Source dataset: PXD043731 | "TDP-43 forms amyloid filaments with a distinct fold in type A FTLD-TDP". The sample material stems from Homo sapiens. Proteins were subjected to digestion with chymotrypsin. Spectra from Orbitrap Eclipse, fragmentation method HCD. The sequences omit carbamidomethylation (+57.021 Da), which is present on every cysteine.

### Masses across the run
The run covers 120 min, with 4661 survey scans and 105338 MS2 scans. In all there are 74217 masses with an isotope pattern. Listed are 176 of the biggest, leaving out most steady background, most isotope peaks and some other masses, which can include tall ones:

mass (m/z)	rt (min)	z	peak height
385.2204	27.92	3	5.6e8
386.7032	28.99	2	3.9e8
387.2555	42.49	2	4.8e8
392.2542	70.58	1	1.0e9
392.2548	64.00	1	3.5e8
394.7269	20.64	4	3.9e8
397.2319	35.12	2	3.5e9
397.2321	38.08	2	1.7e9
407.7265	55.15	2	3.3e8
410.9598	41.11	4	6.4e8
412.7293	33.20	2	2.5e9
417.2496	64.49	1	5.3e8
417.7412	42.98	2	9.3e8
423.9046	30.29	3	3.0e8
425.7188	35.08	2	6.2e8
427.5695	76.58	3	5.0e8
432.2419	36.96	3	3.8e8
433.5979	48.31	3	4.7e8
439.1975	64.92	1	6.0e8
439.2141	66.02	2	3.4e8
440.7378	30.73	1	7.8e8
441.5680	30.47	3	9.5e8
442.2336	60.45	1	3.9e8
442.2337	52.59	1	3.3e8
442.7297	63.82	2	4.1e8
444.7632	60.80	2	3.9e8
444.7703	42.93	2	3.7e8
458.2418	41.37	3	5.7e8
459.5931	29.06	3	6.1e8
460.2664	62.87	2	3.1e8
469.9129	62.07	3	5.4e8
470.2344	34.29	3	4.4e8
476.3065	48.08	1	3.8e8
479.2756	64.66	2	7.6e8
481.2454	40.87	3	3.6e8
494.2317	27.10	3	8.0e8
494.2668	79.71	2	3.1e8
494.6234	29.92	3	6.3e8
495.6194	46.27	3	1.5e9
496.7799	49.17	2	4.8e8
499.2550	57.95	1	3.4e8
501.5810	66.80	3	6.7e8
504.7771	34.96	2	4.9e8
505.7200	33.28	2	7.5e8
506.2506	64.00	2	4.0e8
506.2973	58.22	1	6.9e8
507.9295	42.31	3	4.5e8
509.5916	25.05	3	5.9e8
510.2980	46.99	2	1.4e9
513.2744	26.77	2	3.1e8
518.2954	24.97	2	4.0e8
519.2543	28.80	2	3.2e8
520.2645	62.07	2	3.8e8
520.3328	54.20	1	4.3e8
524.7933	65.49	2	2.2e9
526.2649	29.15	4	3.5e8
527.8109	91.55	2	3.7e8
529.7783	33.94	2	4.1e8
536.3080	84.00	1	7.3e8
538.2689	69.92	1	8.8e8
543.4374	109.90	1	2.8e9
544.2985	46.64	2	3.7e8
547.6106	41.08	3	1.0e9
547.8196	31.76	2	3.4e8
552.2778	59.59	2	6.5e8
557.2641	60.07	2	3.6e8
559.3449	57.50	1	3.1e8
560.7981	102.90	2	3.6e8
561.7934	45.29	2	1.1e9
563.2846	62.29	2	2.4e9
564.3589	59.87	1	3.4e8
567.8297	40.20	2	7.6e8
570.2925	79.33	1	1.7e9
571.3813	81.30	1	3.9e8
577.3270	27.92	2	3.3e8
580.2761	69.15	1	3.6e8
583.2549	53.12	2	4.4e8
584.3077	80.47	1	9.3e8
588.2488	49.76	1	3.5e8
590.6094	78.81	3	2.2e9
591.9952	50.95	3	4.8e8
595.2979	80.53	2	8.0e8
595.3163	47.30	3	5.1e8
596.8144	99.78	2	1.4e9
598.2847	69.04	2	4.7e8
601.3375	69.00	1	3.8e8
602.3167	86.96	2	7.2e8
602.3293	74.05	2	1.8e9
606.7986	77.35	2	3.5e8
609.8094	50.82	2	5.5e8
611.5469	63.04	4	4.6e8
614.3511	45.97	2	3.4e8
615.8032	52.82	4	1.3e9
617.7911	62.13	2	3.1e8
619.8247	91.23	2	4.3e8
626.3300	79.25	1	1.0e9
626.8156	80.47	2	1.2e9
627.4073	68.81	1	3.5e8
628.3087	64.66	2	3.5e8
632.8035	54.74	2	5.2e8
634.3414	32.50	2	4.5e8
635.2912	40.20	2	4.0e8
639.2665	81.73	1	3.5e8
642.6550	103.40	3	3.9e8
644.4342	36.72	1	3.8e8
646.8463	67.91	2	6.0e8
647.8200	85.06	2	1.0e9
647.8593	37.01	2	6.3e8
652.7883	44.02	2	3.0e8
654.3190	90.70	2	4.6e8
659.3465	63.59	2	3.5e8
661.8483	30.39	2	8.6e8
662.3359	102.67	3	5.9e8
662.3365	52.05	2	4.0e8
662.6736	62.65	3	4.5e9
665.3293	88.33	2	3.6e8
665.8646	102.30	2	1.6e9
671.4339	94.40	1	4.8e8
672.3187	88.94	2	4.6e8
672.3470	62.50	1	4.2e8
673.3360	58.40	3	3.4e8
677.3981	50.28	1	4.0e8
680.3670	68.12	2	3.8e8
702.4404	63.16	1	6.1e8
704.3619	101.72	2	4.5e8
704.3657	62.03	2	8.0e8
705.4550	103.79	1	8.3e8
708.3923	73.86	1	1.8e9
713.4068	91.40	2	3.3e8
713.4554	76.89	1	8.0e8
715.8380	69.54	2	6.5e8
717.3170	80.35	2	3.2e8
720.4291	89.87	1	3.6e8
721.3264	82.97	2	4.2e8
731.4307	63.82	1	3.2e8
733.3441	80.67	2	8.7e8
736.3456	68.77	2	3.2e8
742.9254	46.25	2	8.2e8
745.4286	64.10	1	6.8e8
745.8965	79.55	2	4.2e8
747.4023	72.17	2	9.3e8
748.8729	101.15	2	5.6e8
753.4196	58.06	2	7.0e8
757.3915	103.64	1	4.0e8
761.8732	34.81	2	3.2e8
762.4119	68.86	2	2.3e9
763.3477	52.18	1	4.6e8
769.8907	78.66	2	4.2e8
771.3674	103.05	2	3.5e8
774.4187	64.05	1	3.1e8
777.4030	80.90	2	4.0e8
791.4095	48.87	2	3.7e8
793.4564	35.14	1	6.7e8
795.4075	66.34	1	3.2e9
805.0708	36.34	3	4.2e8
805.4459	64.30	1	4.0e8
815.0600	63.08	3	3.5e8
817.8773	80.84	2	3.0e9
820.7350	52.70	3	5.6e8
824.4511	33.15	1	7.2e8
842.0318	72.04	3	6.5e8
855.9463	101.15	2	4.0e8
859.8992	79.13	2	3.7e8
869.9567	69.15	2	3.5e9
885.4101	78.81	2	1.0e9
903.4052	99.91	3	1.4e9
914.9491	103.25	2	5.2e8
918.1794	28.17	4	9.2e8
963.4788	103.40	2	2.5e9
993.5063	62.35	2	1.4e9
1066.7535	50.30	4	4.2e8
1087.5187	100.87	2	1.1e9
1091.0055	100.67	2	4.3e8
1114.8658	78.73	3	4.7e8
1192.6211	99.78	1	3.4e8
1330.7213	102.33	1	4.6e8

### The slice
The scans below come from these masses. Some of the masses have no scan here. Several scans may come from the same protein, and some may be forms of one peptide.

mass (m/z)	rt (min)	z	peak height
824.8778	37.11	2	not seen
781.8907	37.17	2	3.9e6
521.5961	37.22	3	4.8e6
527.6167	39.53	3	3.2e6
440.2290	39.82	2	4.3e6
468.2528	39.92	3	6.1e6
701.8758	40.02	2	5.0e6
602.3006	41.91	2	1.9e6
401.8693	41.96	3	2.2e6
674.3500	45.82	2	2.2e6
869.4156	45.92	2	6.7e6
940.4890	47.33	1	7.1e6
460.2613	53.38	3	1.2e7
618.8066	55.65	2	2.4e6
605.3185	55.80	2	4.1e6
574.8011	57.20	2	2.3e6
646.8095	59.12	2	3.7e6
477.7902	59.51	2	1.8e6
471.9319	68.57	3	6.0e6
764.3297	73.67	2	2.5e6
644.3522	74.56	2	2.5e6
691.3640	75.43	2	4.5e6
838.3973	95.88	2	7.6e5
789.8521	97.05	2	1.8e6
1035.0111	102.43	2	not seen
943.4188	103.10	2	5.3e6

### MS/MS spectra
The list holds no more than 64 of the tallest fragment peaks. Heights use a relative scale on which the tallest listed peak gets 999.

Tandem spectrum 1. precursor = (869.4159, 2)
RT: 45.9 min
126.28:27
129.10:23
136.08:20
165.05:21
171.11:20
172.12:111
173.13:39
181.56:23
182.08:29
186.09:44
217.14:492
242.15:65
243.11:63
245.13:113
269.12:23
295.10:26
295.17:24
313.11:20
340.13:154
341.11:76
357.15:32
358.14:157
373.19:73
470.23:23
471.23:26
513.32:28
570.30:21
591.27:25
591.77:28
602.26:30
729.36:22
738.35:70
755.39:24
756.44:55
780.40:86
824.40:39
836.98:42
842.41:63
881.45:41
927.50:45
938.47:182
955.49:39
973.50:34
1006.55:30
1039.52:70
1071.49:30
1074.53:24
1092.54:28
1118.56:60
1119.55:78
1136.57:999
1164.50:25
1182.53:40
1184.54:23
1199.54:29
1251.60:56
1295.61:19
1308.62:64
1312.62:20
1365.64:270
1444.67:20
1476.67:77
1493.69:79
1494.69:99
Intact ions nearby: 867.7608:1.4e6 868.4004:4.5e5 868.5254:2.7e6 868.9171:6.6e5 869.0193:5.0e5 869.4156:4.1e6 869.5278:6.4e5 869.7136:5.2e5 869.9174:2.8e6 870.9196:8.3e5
Annotation:
- immonium Y, 136.08
- y1, 182.08
- int. QG, 186.09
- a2, 217.14
- int. IQ, 242.15
- int. QGG, 243.11
- b2, 245.13
- y2, 295.17
- int. QGGD, 358.14
- b3, 373.19
- int. PTGTGR, 570.30
- b6, 602.26
- y16-H2O²⁺, 738.35
- y8, 780.40
- y9, 881.45
- y10, 938.47
- y11, 1039.52
- y12-H2O, 1118.56
- y12-NH3, 1119.55
- y12, 1136.57
- y13, 1251.60
- y14, 1308.62
- y15, 1365.64
- y16-NH3, 1476.67
- y16, 1493.69
- y16 13C, 1494.69
Best match: MIQGGDPTGTGRGGASIY, secure, 99%

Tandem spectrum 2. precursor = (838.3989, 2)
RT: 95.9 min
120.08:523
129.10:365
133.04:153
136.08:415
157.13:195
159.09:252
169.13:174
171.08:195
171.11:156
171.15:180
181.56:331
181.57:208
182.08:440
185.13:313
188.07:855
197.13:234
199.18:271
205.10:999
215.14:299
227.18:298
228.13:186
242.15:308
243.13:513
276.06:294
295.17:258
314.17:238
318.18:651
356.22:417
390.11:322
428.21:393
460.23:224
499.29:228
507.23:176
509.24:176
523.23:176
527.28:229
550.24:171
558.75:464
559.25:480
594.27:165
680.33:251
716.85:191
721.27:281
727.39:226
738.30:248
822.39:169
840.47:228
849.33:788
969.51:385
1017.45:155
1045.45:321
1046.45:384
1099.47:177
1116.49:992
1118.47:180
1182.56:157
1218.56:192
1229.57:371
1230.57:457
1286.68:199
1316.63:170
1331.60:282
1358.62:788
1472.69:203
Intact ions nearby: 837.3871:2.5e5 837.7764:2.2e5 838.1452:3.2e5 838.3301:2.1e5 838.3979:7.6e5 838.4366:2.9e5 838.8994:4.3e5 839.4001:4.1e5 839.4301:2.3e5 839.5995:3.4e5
Annotation:
- a1, 133.04
- immonium W, 159.09
- y1, 205.10
- b2, 276.06
- int. AIE, 314.17
- y2, 318.18
- int. IEL, 356.22
- b3, 390.11
- int. PPHQ, 460.23
- b9²⁺, 523.23
- b10-NH3²⁺, 550.24
- b10²⁺, 558.75
- b10²⁺ 13C, 559.25
- b6, 721.27
- b7, 849.33
- b9, 1045.45
- b9 13C, 1046.45
- b10-NH3, 1099.47
- b10, 1116.49
- b11, 1229.57
- b11 13C, 1230.57
- y11, 1286.68
- b12, 1358.62
Best match: CDNPPHQPVAIELW, secure, 99%

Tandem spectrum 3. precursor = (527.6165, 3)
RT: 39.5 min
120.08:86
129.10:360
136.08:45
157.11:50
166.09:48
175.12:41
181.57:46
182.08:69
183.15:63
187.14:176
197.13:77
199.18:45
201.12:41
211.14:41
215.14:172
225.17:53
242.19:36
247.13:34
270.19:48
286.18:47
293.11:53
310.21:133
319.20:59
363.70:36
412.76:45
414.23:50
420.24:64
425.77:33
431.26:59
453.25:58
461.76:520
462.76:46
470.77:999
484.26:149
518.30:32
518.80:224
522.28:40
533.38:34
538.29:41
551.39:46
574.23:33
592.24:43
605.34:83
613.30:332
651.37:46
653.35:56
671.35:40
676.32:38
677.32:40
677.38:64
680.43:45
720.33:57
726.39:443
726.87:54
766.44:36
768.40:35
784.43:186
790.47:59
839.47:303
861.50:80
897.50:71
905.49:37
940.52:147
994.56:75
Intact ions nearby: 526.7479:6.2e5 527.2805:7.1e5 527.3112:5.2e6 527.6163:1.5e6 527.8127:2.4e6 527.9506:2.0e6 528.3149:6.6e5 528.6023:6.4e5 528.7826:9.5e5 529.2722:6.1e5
Annotation:
- immonium Y, 136.08
- y1, 182.08
- y2-H2O, 293.11
- y7²⁺, 431.26
- b9²⁺, 522.28
- y4, 538.29
- b5-H2O, 574.23
- b5, 592.24
- y5, 651.37
- b6, 720.33
- y12²⁺, 726.87
- y7, 861.50
Best match: KSESCKPILKVEY, probable, 90%

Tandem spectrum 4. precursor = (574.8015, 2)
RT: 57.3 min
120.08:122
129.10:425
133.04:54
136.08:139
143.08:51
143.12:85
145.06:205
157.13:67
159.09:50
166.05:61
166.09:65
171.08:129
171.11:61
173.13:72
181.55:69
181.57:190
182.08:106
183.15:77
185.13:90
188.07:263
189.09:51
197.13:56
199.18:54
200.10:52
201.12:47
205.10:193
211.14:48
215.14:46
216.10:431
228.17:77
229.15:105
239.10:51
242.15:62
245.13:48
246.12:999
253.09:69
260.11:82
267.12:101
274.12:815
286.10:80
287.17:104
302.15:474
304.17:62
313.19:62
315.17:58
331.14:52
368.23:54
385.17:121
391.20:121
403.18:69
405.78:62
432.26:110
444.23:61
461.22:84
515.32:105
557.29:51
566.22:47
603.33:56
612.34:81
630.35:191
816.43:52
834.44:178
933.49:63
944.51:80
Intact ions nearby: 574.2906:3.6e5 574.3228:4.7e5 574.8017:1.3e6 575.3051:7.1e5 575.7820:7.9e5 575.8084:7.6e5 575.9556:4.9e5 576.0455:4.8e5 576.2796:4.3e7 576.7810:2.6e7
Annotation:
- b2, 145.06
- immonium W, 159.09
- y1, 205.10
- b3, 216.10
- a4, 287.17
- y2, 304.17
- b4, 315.17
- y3, 432.26
- y7-H2O, 816.43
- y7, 834.44
- y8, 933.49
- b10, 944.51
Best match: SGAVDSTVKVW, secure, 99%

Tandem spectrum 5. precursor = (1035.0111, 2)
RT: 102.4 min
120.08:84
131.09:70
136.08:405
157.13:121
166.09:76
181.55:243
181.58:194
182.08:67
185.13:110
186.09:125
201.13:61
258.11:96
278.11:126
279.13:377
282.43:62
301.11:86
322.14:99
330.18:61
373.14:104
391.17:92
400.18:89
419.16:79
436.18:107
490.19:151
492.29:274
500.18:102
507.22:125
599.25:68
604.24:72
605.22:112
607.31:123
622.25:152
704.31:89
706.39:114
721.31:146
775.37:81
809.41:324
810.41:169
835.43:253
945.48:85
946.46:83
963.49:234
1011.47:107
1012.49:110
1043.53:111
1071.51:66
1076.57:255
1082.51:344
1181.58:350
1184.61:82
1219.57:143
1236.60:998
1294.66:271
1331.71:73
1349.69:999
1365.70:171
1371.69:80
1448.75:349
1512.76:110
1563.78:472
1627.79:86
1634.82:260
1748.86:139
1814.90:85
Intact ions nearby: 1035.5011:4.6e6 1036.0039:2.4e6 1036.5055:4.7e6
Annotation:
- immonium F, 120.08
- a2, 157.13
- y1, 166.09
- b2, 185.13
- b8, 775.37
- y7, 809.41
- y9, 1011.47
- y10, 1082.51
- y11, 1181.58
- y12, 1294.66
- y13, 1365.70
- y14, 1512.76
- y15, 1627.79
Best match: AIAGEDFAIVASDTRLSEGF, secure, 99%

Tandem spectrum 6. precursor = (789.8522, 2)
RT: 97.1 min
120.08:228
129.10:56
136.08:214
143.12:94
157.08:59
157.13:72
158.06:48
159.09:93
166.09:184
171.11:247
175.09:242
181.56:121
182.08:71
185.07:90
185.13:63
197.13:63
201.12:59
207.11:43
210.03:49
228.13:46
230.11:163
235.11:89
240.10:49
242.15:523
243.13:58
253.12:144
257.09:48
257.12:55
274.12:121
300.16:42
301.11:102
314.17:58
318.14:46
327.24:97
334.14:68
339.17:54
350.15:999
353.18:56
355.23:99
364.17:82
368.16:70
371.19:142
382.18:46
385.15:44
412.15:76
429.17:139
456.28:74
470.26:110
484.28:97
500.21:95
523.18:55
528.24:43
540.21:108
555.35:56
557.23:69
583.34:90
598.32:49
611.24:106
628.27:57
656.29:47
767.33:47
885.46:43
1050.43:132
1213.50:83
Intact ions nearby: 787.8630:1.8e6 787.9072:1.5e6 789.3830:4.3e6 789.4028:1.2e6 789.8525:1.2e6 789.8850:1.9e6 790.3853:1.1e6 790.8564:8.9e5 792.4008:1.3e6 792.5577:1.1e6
Annotation:
- immonium F, 120.08
- immonium Y, 136.08
- y1, 166.09
- y2-H2O, 235.11
- y2, 253.12
- b9, 1050.43
- b10, 1213.50
Best match: DSDFKQAEEYLSF, probable, 90%

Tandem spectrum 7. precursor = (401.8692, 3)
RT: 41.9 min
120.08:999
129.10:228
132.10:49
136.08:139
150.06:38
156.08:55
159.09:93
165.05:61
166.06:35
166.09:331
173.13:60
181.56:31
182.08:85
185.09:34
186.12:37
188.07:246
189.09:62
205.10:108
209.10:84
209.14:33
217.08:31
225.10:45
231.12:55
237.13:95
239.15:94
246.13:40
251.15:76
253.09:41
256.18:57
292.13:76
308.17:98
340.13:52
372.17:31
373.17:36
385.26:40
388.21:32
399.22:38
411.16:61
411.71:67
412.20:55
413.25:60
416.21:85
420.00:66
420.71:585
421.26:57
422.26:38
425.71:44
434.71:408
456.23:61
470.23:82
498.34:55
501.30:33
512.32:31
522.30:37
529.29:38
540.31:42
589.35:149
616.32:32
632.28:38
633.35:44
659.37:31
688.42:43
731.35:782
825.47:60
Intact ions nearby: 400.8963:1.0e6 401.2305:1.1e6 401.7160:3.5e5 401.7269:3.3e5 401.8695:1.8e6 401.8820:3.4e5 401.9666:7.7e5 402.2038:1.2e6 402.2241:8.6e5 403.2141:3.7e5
Annotation:
- b2-NH3²⁺, 120.08
- y1, 166.09
- int. HA, 209.10
- int. DH-CO, 225.10
- b2-NH3, 239.15
- int. DH, 253.09
- b2, 256.18
- int. HAV, 308.17
- int. SDH, 340.13
- a3, 388.21
- int. SDHA, 411.16
- b3, 416.21
- b7-H2O²⁺, 425.71
- b7²⁺, 434.71
- b8²⁺, 470.23
- a4, 501.30
- b4, 529.29
- b5, 616.32
- b6, 731.35
Best match: VRCLSDHAVF, secure, 99%

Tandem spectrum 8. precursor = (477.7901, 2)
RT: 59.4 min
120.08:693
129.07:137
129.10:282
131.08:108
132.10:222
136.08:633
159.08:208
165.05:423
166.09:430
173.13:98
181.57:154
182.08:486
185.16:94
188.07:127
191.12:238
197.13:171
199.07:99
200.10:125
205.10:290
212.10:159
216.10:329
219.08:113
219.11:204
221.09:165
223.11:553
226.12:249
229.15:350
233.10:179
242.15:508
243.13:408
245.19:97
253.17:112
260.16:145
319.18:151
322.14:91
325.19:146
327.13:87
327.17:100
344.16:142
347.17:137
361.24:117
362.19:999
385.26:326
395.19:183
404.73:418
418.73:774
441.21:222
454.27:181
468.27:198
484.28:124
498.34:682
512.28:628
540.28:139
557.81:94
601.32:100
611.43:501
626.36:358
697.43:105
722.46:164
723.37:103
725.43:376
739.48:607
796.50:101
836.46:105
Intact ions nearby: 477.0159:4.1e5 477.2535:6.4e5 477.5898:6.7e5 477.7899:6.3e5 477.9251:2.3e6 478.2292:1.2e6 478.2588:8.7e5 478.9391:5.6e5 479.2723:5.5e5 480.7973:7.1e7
Annotation:
- y1, 132.10
- b2-NH3, 199.07
- b2, 216.10
- y2, 229.15
- b3-NH3, 327.13
- b3, 344.16
- y3, 385.26
- y4, 498.34
- y5, 611.43
- y6-NH3, 722.46
- y6, 739.48
Best match: TNQLLRPL, secure, 99%

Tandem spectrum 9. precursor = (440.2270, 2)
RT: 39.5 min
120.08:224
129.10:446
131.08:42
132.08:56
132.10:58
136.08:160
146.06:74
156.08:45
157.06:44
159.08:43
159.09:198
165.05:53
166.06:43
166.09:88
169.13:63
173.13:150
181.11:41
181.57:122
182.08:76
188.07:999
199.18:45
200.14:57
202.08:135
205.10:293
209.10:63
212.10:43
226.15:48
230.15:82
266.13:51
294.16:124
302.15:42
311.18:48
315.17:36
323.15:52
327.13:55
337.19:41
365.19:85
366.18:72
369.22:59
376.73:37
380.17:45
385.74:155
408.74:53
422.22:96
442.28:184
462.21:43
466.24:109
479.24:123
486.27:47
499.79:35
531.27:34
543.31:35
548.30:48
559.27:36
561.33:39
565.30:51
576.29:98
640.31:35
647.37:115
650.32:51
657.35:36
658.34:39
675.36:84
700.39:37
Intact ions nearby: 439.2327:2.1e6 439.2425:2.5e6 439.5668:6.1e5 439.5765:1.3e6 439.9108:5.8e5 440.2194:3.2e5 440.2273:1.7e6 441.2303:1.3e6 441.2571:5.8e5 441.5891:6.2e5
Annotation:
- a2, 129.10
- immonium W, 159.09
- y1, 205.10
- b3, 294.16
- int. GHQ, 323.15
- int. GHQG, 380.17
- b4, 422.22
- b5-NH3, 462.21
- b5, 479.24
- a6, 548.30
- b6-NH3, 559.27
- b6, 576.29
- a7, 647.37
- b7-H2O, 657.35
- b7-NH3, 658.34
- b7, 675.36
Best match: VGHQGPVW, probable, 85%

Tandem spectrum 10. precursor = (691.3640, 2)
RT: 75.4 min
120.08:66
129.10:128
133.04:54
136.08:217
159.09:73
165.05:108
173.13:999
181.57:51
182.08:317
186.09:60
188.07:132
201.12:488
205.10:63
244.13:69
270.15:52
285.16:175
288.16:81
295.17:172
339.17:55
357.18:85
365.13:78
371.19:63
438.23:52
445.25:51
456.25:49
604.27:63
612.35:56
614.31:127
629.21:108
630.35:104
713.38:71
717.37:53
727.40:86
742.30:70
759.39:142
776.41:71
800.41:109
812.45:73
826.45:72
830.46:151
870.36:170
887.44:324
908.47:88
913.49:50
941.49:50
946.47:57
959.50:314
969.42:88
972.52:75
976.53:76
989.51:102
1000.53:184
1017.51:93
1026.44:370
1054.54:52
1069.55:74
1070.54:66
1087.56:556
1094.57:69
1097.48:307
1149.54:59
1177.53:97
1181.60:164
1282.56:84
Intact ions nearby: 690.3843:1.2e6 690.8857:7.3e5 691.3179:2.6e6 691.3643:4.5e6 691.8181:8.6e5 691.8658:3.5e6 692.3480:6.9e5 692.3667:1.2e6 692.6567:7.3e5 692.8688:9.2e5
Annotation:
- immonium Y, 136.08
- a2, 173.13
- y1, 182.08
- b2, 201.12
- int. DK, 244.13
- b3-H2O, 270.15
- b3, 288.16
- y2, 295.17
- b4-H2O, 357.18
- int. LEQ, 371.19
- b5-H2O, 456.25
- b7, 717.37
- y6-NH3, 776.41
- b8-H2O, 812.45
- b8, 830.46
- y7, 908.47
- b9-H2O, 941.49
- b9, 959.50
- b10-H2O, 1069.55
- b10-NH3, 1070.54
- b10, 1087.56
- y9, 1094.57
- y10, 1181.60
Best match: SLSSVDKLEQIY, secure, 99%

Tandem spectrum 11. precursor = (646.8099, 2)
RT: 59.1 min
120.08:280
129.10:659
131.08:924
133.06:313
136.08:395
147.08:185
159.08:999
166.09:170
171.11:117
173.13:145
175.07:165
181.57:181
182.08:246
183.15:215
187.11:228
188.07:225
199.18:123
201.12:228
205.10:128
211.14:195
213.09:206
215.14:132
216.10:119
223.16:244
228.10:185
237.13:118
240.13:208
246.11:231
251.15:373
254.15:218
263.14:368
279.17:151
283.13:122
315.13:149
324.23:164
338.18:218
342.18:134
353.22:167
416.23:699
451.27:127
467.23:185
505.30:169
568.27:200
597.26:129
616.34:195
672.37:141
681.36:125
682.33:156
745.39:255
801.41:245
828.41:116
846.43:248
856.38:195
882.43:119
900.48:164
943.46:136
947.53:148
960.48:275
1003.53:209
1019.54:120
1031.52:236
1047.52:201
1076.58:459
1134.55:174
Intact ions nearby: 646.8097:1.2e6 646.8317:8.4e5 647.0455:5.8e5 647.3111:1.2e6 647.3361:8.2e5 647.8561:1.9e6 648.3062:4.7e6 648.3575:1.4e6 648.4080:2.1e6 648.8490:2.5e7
Annotation:
- immonium F, 120.08
- a2, 131.08
- b2, 159.08
- y1, 166.09
- b3-H2O, 228.10
- b3, 246.11
- y2, 279.17
- b4-H2O, 315.13
- int. TVH, 338.18
- y3, 416.23
- int. TVHI, 451.27
- int. ETVH, 467.23
- y5, 616.34
- y6, 745.39
- y7, 846.43
- y8-NH3, 943.46
- y8, 960.48
- y9, 1047.52
- y10, 1134.55
Best match: SASSNTETVHIF, secure, 99%

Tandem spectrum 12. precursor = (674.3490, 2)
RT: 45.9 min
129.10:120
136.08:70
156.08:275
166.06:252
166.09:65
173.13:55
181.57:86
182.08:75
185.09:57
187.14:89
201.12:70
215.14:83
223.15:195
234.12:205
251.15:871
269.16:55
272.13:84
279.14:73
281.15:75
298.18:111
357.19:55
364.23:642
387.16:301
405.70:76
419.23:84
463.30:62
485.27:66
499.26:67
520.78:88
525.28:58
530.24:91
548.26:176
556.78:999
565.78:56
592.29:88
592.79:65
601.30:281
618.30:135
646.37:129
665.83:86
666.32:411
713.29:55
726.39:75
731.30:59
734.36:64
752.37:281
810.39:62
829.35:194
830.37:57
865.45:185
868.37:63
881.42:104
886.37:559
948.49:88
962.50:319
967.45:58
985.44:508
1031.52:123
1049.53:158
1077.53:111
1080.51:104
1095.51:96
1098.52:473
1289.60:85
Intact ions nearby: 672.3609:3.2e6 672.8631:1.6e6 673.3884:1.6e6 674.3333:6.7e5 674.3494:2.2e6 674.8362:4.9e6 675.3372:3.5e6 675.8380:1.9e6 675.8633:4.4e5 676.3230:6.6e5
Annotation:
- immonium Y, 136.08
- y1, 182.08
- a2, 187.14
- b2, 215.14
- y2, 281.15
- b11-H2O²⁺, 525.28
- prec-NH3²⁺, 665.83
- b8-H2O, 734.36
- b8, 752.37
- b9, 865.45
- y9, 948.49
- b11-H2O, 1049.53
Best match: TLQGHSGAITTVY, probable, 90%

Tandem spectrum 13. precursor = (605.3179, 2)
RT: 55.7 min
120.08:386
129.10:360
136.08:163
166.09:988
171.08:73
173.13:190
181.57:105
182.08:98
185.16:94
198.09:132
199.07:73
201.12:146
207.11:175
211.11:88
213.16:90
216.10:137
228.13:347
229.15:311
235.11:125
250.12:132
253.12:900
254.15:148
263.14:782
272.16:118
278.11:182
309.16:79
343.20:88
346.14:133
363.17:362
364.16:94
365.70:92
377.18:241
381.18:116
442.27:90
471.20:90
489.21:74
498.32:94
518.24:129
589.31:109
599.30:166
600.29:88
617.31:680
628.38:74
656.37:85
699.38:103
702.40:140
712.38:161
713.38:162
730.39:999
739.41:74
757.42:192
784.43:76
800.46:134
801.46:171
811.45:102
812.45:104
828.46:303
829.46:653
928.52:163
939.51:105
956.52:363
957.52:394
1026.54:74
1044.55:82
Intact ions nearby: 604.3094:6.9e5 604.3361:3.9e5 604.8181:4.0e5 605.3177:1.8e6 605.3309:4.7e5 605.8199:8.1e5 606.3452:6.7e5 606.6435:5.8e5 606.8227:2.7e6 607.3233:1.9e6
Annotation:
- immonium F, 120.08
- y1, 166.09
- int. TV-CO, 173.13
- int. VI-CO, 185.16
- int. QS-H2O, 198.09
- int. TV, 201.12
- int. VI, 213.16
- int. QS, 216.10
- int. VQ, 228.13
- y2-H2O, 235.11
- y2, 253.12
- b5²⁺, 309.16
- y3-H2O, 363.17
- b6²⁺, 365.70
- y3, 381.18
- int. CQTV, 489.21
- b4, 518.24
- a5, 589.31
- b5-H2O, 599.30
- b5-NH3, 600.29
- b5, 617.31
- a6, 702.40
- b6-H2O, 712.38
- b6, 730.39
- a7, 801.46
- b7-H2O, 811.45
- b7-H2O 13C, 812.45
- b7, 829.46
- b8-H2O, 939.51
- b8, 957.52
- b9-H2O, 1026.54
- b9, 1044.55
Best match: KCQTVIVQSF, secure, 99%

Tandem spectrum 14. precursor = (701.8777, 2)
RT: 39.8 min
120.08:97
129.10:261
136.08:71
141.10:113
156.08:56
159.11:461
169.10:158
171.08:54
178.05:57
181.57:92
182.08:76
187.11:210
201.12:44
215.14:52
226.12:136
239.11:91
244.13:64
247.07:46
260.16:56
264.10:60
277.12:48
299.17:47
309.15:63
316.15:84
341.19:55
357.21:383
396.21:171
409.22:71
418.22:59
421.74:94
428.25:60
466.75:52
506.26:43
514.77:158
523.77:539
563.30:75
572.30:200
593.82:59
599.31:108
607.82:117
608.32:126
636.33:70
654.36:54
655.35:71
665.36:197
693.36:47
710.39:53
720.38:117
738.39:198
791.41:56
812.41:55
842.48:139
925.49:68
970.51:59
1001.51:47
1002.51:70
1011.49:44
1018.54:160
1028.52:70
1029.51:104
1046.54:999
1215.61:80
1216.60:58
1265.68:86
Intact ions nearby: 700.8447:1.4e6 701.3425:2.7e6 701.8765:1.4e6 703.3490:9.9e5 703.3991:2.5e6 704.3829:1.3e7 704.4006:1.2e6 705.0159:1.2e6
Annotation:
- int. PA-CO, 141.10
- int. PA, 169.10
- int. TI, 215.14
- int. PAG, 226.12
- b2, 239.11
- y3, 260.16
- int. PPN, 309.15
- y4, 357.21
- b7-H2O²⁺, 409.22
- b7²⁺, 418.22
- b8²⁺, 466.75
- b9-H2O²⁺, 514.77
- b9²⁺, 523.77
- b10-H2O²⁺, 563.30
- b10²⁺, 572.30
- b11-NH3²⁺, 599.31
- b11²⁺, 607.82
- b11²⁺ 13C, 608.32
- b12²⁺, 636.33
- y7, 665.36
- prec-NH3²⁺, 693.36
- b6-H2O, 720.38
- b6, 738.39
- a9, 1018.54
- b9-H2O, 1028.52
- b9-NH3, 1029.51
- b9, 1046.54
- y12, 1265.68
Best match: HTIRETPPNPAGL, secure, 99%

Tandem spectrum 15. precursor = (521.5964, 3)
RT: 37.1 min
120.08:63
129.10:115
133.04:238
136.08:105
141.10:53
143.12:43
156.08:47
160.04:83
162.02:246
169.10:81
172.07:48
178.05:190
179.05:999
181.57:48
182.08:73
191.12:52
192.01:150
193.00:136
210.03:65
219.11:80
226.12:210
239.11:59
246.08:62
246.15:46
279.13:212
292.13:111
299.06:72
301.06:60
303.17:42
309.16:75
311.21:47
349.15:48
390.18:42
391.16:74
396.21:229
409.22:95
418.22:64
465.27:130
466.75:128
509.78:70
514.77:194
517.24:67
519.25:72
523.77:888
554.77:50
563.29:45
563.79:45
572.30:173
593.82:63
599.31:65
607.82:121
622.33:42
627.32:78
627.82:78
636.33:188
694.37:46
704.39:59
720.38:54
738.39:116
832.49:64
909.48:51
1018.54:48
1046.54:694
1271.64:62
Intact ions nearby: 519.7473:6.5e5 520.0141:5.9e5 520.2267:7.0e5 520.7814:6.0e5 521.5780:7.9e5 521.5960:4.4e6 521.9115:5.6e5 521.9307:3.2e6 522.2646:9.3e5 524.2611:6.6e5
Compared with scan 14, the neutral mass is about 160.03 Da heavier. Shared peaks include scan 14's b6, b7²⁺, b8²⁺, b9, b9²⁺, b10²⁺, b11²⁺ and b12²⁺. Moved by the same mass: that scan's y4 to 517.24 (y5 here).
Annotation:
- immonium C(cam), 133.04
- int. PA-CO, 141.10
- int. PA, 169.10
- y1, 179.05
- int. PAG, 226.12
- b2, 239.11
- y2, 292.13
- int. PPN, 309.16
- y3, 349.15
- b7-H2O²⁺, 409.22
- b7²⁺, 418.22
- b8²⁺, 466.75
- b9-H2O²⁺, 514.77
- y5, 517.24
- b9²⁺, 523.77
- b10-H2O²⁺, 563.29
- b10-NH3²⁺, 563.79
- b10²⁺, 572.30
- b11²⁺, 607.82
- b12-H2O²⁺, 627.32
- b12-H2O²⁺ 13C, 627.82
- b12²⁺, 636.33
- b6-H2O, 720.38
- b6, 738.39
- a9, 1018.54
- b9, 1046.54
- b12, 1271.64
Best match: HTIRETPPNPAGLC, secure, 99%

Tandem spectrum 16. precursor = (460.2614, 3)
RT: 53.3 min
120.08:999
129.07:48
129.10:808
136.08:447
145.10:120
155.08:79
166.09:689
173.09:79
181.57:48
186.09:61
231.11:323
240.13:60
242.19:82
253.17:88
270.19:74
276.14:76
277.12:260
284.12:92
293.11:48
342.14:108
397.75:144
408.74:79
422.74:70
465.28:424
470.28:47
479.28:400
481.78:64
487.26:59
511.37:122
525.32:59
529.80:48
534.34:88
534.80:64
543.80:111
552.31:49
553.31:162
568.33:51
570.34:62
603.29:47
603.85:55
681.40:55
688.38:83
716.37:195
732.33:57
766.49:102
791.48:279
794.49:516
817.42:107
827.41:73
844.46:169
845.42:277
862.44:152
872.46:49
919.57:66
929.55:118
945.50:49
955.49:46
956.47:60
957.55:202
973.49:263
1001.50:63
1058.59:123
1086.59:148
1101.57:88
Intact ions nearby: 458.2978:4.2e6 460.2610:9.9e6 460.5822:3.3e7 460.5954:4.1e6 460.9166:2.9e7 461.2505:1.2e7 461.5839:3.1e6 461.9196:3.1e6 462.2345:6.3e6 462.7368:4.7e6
Annotation:
- immonium F, 120.08
- a2, 145.10
- b2-H2O, 155.08
- y1, 166.09
- b2, 173.09
- y4, 534.34
- y10²⁺, 568.33
- y11²⁺, 603.85
- y7, 791.48
- y8, 919.57
Best match: ATASEKGTVIRVF, secure, 99%

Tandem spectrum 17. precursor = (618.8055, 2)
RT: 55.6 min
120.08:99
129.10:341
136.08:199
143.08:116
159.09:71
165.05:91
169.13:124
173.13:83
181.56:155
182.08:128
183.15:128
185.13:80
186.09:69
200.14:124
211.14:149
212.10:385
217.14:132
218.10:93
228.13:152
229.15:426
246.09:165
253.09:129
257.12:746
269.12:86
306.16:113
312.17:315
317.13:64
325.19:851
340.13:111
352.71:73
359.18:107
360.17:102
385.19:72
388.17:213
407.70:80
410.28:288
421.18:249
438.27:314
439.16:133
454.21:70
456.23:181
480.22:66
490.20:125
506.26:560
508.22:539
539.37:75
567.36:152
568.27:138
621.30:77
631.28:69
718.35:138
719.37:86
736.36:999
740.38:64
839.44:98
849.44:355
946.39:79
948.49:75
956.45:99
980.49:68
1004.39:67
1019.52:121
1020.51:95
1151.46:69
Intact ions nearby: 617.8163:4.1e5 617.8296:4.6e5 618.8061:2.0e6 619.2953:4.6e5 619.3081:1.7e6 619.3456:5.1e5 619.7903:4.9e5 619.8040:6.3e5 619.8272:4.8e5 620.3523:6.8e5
Annotation:
- b2, 143.08
- y2-H2O, 211.14
- y2, 229.15
- b3, 257.12
- int. PAH, 306.16
- int. ANM, 317.13
- int. HDS, 340.13
- int. NMI, 359.18
- a4, 360.17
- b4, 388.17
- int. PAHD, 421.18
- int. NMIP, 456.23
- int. PAHDS, 508.22
- y5, 568.27
- y6-H2O, 621.30
- y7-H2O, 718.35
- y7, 736.36
- y9, 980.49
Best match: AANMIPAHDSPL, secure, 99%

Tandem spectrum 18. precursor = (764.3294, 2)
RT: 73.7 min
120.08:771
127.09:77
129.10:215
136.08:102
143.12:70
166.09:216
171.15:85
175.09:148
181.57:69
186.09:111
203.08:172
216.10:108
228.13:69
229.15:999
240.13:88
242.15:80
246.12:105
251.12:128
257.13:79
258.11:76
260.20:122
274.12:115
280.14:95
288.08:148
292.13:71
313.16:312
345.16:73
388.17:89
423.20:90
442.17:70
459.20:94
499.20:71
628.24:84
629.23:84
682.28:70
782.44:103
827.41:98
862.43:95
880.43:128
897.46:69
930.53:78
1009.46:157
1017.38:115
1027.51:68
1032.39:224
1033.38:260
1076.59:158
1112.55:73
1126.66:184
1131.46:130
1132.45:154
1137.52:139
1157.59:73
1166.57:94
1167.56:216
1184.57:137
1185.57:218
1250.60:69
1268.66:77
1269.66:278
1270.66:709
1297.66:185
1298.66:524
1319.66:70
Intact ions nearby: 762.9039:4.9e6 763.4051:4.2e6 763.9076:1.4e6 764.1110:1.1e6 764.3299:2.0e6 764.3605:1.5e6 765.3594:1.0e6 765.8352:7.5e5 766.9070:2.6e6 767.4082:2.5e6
Annotation:
- immonium F, 120.08
- y1, 166.09
- a2, 175.09
- b2, 203.08
- a3, 246.12
- int. ANA, 257.13
- b3, 274.12
- y2, 313.16
- b4, 388.17
- y3-H2O, 423.20
- b5-NH3, 442.17
- b5, 459.20
- b6-NH3, 499.20
- y6-NH3, 682.28
Best match: AMANAGPDTNGSQFF, probable, 90%

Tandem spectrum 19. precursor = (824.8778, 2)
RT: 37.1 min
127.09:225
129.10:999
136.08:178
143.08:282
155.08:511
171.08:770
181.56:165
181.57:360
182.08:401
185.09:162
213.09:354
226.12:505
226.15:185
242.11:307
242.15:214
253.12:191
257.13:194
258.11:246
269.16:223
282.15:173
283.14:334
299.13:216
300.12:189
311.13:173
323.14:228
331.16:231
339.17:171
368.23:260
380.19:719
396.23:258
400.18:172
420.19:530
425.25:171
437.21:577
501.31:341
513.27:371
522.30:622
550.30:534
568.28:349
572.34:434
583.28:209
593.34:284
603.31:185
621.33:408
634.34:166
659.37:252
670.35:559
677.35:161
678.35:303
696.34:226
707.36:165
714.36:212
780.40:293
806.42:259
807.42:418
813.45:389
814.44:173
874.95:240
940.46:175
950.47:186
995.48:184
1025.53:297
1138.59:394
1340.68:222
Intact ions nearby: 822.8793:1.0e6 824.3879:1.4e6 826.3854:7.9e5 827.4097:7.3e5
Annotation: nothing assigned
Best match: not identified

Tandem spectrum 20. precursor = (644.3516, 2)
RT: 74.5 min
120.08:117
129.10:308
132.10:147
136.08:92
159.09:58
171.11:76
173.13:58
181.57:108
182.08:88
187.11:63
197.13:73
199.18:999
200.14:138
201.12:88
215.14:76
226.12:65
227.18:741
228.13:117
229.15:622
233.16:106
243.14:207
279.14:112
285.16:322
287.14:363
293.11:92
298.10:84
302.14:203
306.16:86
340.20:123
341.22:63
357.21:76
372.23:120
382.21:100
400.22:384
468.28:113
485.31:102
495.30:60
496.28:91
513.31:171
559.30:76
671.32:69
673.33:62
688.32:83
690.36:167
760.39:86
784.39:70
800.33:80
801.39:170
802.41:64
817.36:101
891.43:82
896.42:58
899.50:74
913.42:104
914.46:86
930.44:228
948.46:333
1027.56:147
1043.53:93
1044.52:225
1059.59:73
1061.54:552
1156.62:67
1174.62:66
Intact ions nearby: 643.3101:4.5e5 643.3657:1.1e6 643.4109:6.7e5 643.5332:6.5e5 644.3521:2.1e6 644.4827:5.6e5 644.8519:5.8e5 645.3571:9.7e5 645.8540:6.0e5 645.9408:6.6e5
Annotation:
- y1, 132.10
- a2, 199.18
- b2, 227.18
- y2-H2O, 243.14
- y6, 760.39
- y7, 891.43
- b8, 899.50
- y8-H2O, 930.44
- y8, 948.46
- b9, 1027.56
- y9-H2O, 1043.53
- y9-NH3, 1044.52
- y9, 1061.54
- b10, 1156.62
- y10, 1174.62
Best match: LLLGMKENQEL, secure, 99%

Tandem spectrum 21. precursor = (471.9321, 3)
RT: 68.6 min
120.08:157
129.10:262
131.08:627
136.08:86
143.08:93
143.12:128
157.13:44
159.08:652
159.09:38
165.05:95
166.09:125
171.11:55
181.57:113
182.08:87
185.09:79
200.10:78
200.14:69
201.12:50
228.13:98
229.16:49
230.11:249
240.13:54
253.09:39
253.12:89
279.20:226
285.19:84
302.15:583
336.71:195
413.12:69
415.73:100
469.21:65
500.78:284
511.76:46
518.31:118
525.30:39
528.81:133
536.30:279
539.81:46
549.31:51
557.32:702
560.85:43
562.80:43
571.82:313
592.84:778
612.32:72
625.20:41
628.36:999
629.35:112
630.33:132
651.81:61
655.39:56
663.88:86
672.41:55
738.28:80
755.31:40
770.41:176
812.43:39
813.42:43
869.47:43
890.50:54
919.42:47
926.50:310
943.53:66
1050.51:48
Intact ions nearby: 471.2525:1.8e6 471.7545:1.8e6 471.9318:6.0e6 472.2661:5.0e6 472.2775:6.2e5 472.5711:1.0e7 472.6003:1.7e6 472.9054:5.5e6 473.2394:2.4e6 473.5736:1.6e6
Annotation:
- a2, 131.08
- int. AA, 143.08
- int. GI-CO, 143.12
- b2, 159.08
- int. GI, 171.11
- int. AAG, 200.10
- int. GIG, 228.13
- b3, 230.11
- y4²⁺, 279.20
- y5²⁺, 336.71
- y9²⁺, 528.81
- y10²⁺, 557.32
- y11²⁺, 592.84
- y12²⁺, 628.36
- y5-NH3, 655.39
- y13²⁺, 663.88
- y5, 672.41
- y6-NH3, 770.41
- y8-NH3, 926.50
- y8, 943.53
Best match: SAAAGIGVDDLRRL, secure, 99%

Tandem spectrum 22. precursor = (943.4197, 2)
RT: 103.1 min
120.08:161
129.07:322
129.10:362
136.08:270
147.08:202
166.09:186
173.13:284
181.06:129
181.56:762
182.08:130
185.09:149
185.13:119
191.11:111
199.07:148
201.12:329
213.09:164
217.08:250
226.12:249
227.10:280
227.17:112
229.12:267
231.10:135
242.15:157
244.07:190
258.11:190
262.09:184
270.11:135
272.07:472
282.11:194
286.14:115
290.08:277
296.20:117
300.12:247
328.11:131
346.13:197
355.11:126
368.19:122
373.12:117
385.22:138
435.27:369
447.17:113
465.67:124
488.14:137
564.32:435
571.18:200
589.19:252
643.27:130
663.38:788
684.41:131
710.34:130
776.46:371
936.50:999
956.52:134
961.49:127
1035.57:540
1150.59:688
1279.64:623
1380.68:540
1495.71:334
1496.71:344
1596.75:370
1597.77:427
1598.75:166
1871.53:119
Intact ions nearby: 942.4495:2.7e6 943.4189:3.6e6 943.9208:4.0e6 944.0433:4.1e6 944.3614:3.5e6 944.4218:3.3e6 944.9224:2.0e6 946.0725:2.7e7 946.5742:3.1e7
Annotation:
- immonium F, 120.08
- y1, 166.09
- int. TD-H2O, 199.07
- int. VE-CO, 201.12
- int. TE-H2O, 213.09
- int. TD, 217.08
- int. VE, 229.12
- int. TE, 231.10
- a2, 262.09
- b2-H2O, 272.07
- b2, 290.08
- b3-H2O, 373.12
- int. VER, 385.22
- y3, 435.27
- int. TDTE, 447.17
- b4-H2O, 488.14
- y4, 564.32
- b5-H2O, 589.19
- y5, 663.38
- y6, 776.46
- y7, 936.50
- y8, 1035.57
- y9, 1150.59
- y10, 1279.64
- y11, 1380.68
- y12, 1495.71
- y12 13C, 1496.71
- y13, 1596.75
Best match: ECTDTEDVCIVERLF, secure, 99%

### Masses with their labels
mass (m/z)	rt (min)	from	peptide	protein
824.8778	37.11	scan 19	no label	-
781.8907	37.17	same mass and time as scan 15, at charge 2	HTIRETPPNPAGLC	WIPI2
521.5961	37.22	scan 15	HTIRETPPNPAGLC	WIPI2
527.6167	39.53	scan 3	KSESCKPILKVEY	STXBP5L
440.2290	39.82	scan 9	VGHQGPVW	TRAF7
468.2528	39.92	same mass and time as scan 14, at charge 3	HTIRETPPNPAGL	WIPI2
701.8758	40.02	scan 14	HTIRETPPNPAGL	WIPI2
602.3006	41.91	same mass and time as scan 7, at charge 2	VRCLSDHAVF	SMAD4
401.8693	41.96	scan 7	VRCLSDHAVF	SMAD4
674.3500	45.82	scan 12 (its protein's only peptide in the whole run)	TLQGHSGAITTVY	SCAP (rests on one peptide)
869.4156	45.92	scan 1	MIQGGDPTGTGRGGASIY	PPIL1
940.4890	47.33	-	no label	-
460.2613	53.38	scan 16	ATASEKGTVIRVF	WIPI2
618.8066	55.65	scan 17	AANMIPAHDSPL	WIPI2
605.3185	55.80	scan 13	KCQTVIVQSF	PCID2
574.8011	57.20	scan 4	SGAVDSTVKVW	TRAF7
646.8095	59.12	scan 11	SASSNTETVHIF	WIPI2
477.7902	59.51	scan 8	TNQLLRPL	PIPOX
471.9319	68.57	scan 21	SAAAGIGVDDLRRL	SMAD4
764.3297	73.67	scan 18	AMANAGPDTNGSQFF	PPIL1
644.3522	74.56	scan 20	LLLGMKENQEL	PIPOX
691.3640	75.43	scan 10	SLSSVDKLEQIY	WIPI2
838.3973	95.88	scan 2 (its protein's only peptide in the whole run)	CDNPPHQPVAIELW	NDUFAF6 (rests on one peptide)
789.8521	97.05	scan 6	DSDFKQAEEYLSF	PCID2
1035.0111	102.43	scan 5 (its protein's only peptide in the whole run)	AIAGEDFAIVASDTRLSEGF	PSMB1 (rests on one peptide)
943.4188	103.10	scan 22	ECTDTEDVCIVERLF	WIPI2

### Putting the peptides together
- Scans 1 and 18: 2 peptides of Peptidyl-prolyl cis-trans isomerase-like 1 (PPIL1, Q9Y3C6). These scans cover residues 61-78 and 99-113 of its 166 residues.
- Scans 4 and 9: 2 peptides of E3 ubiquitin-protein ligase TRAF7 (TRAF7, Q6Q0C0). These scans cover residues 393-400 and 658-668 of its 670 residues.
- Scans 6 and 13: 2 peptides of PCI domain-containing protein 2 (PCID2, Q5JVF3). These scans cover residues 82-91 and 223-235 of its 399 residues.
- Scans 7 and 21: 2 peptides of Mothers against decapentaplegic homolog 4 (SMAD4, Q13485). These scans cover residues 399-408 and 485-498 of its 552 residues.
- Scans 8 and 20: 2 peptides of Peroxisomal sarcosine oxidase (PIPOX, Q9P0Z9). These scans cover residues 93-103 and 206-213 of its 390 residues.
- Scans 10, 11, 14, 15, 16, 17 and 22: 7 peptides of WD repeat domain phosphoinositide-interacting protein 2 (WIPI2, Q9Y4P8). These scans cover residues 57-83, 149-162, 194-205, 218-230 and 264-275 of its 454 residues.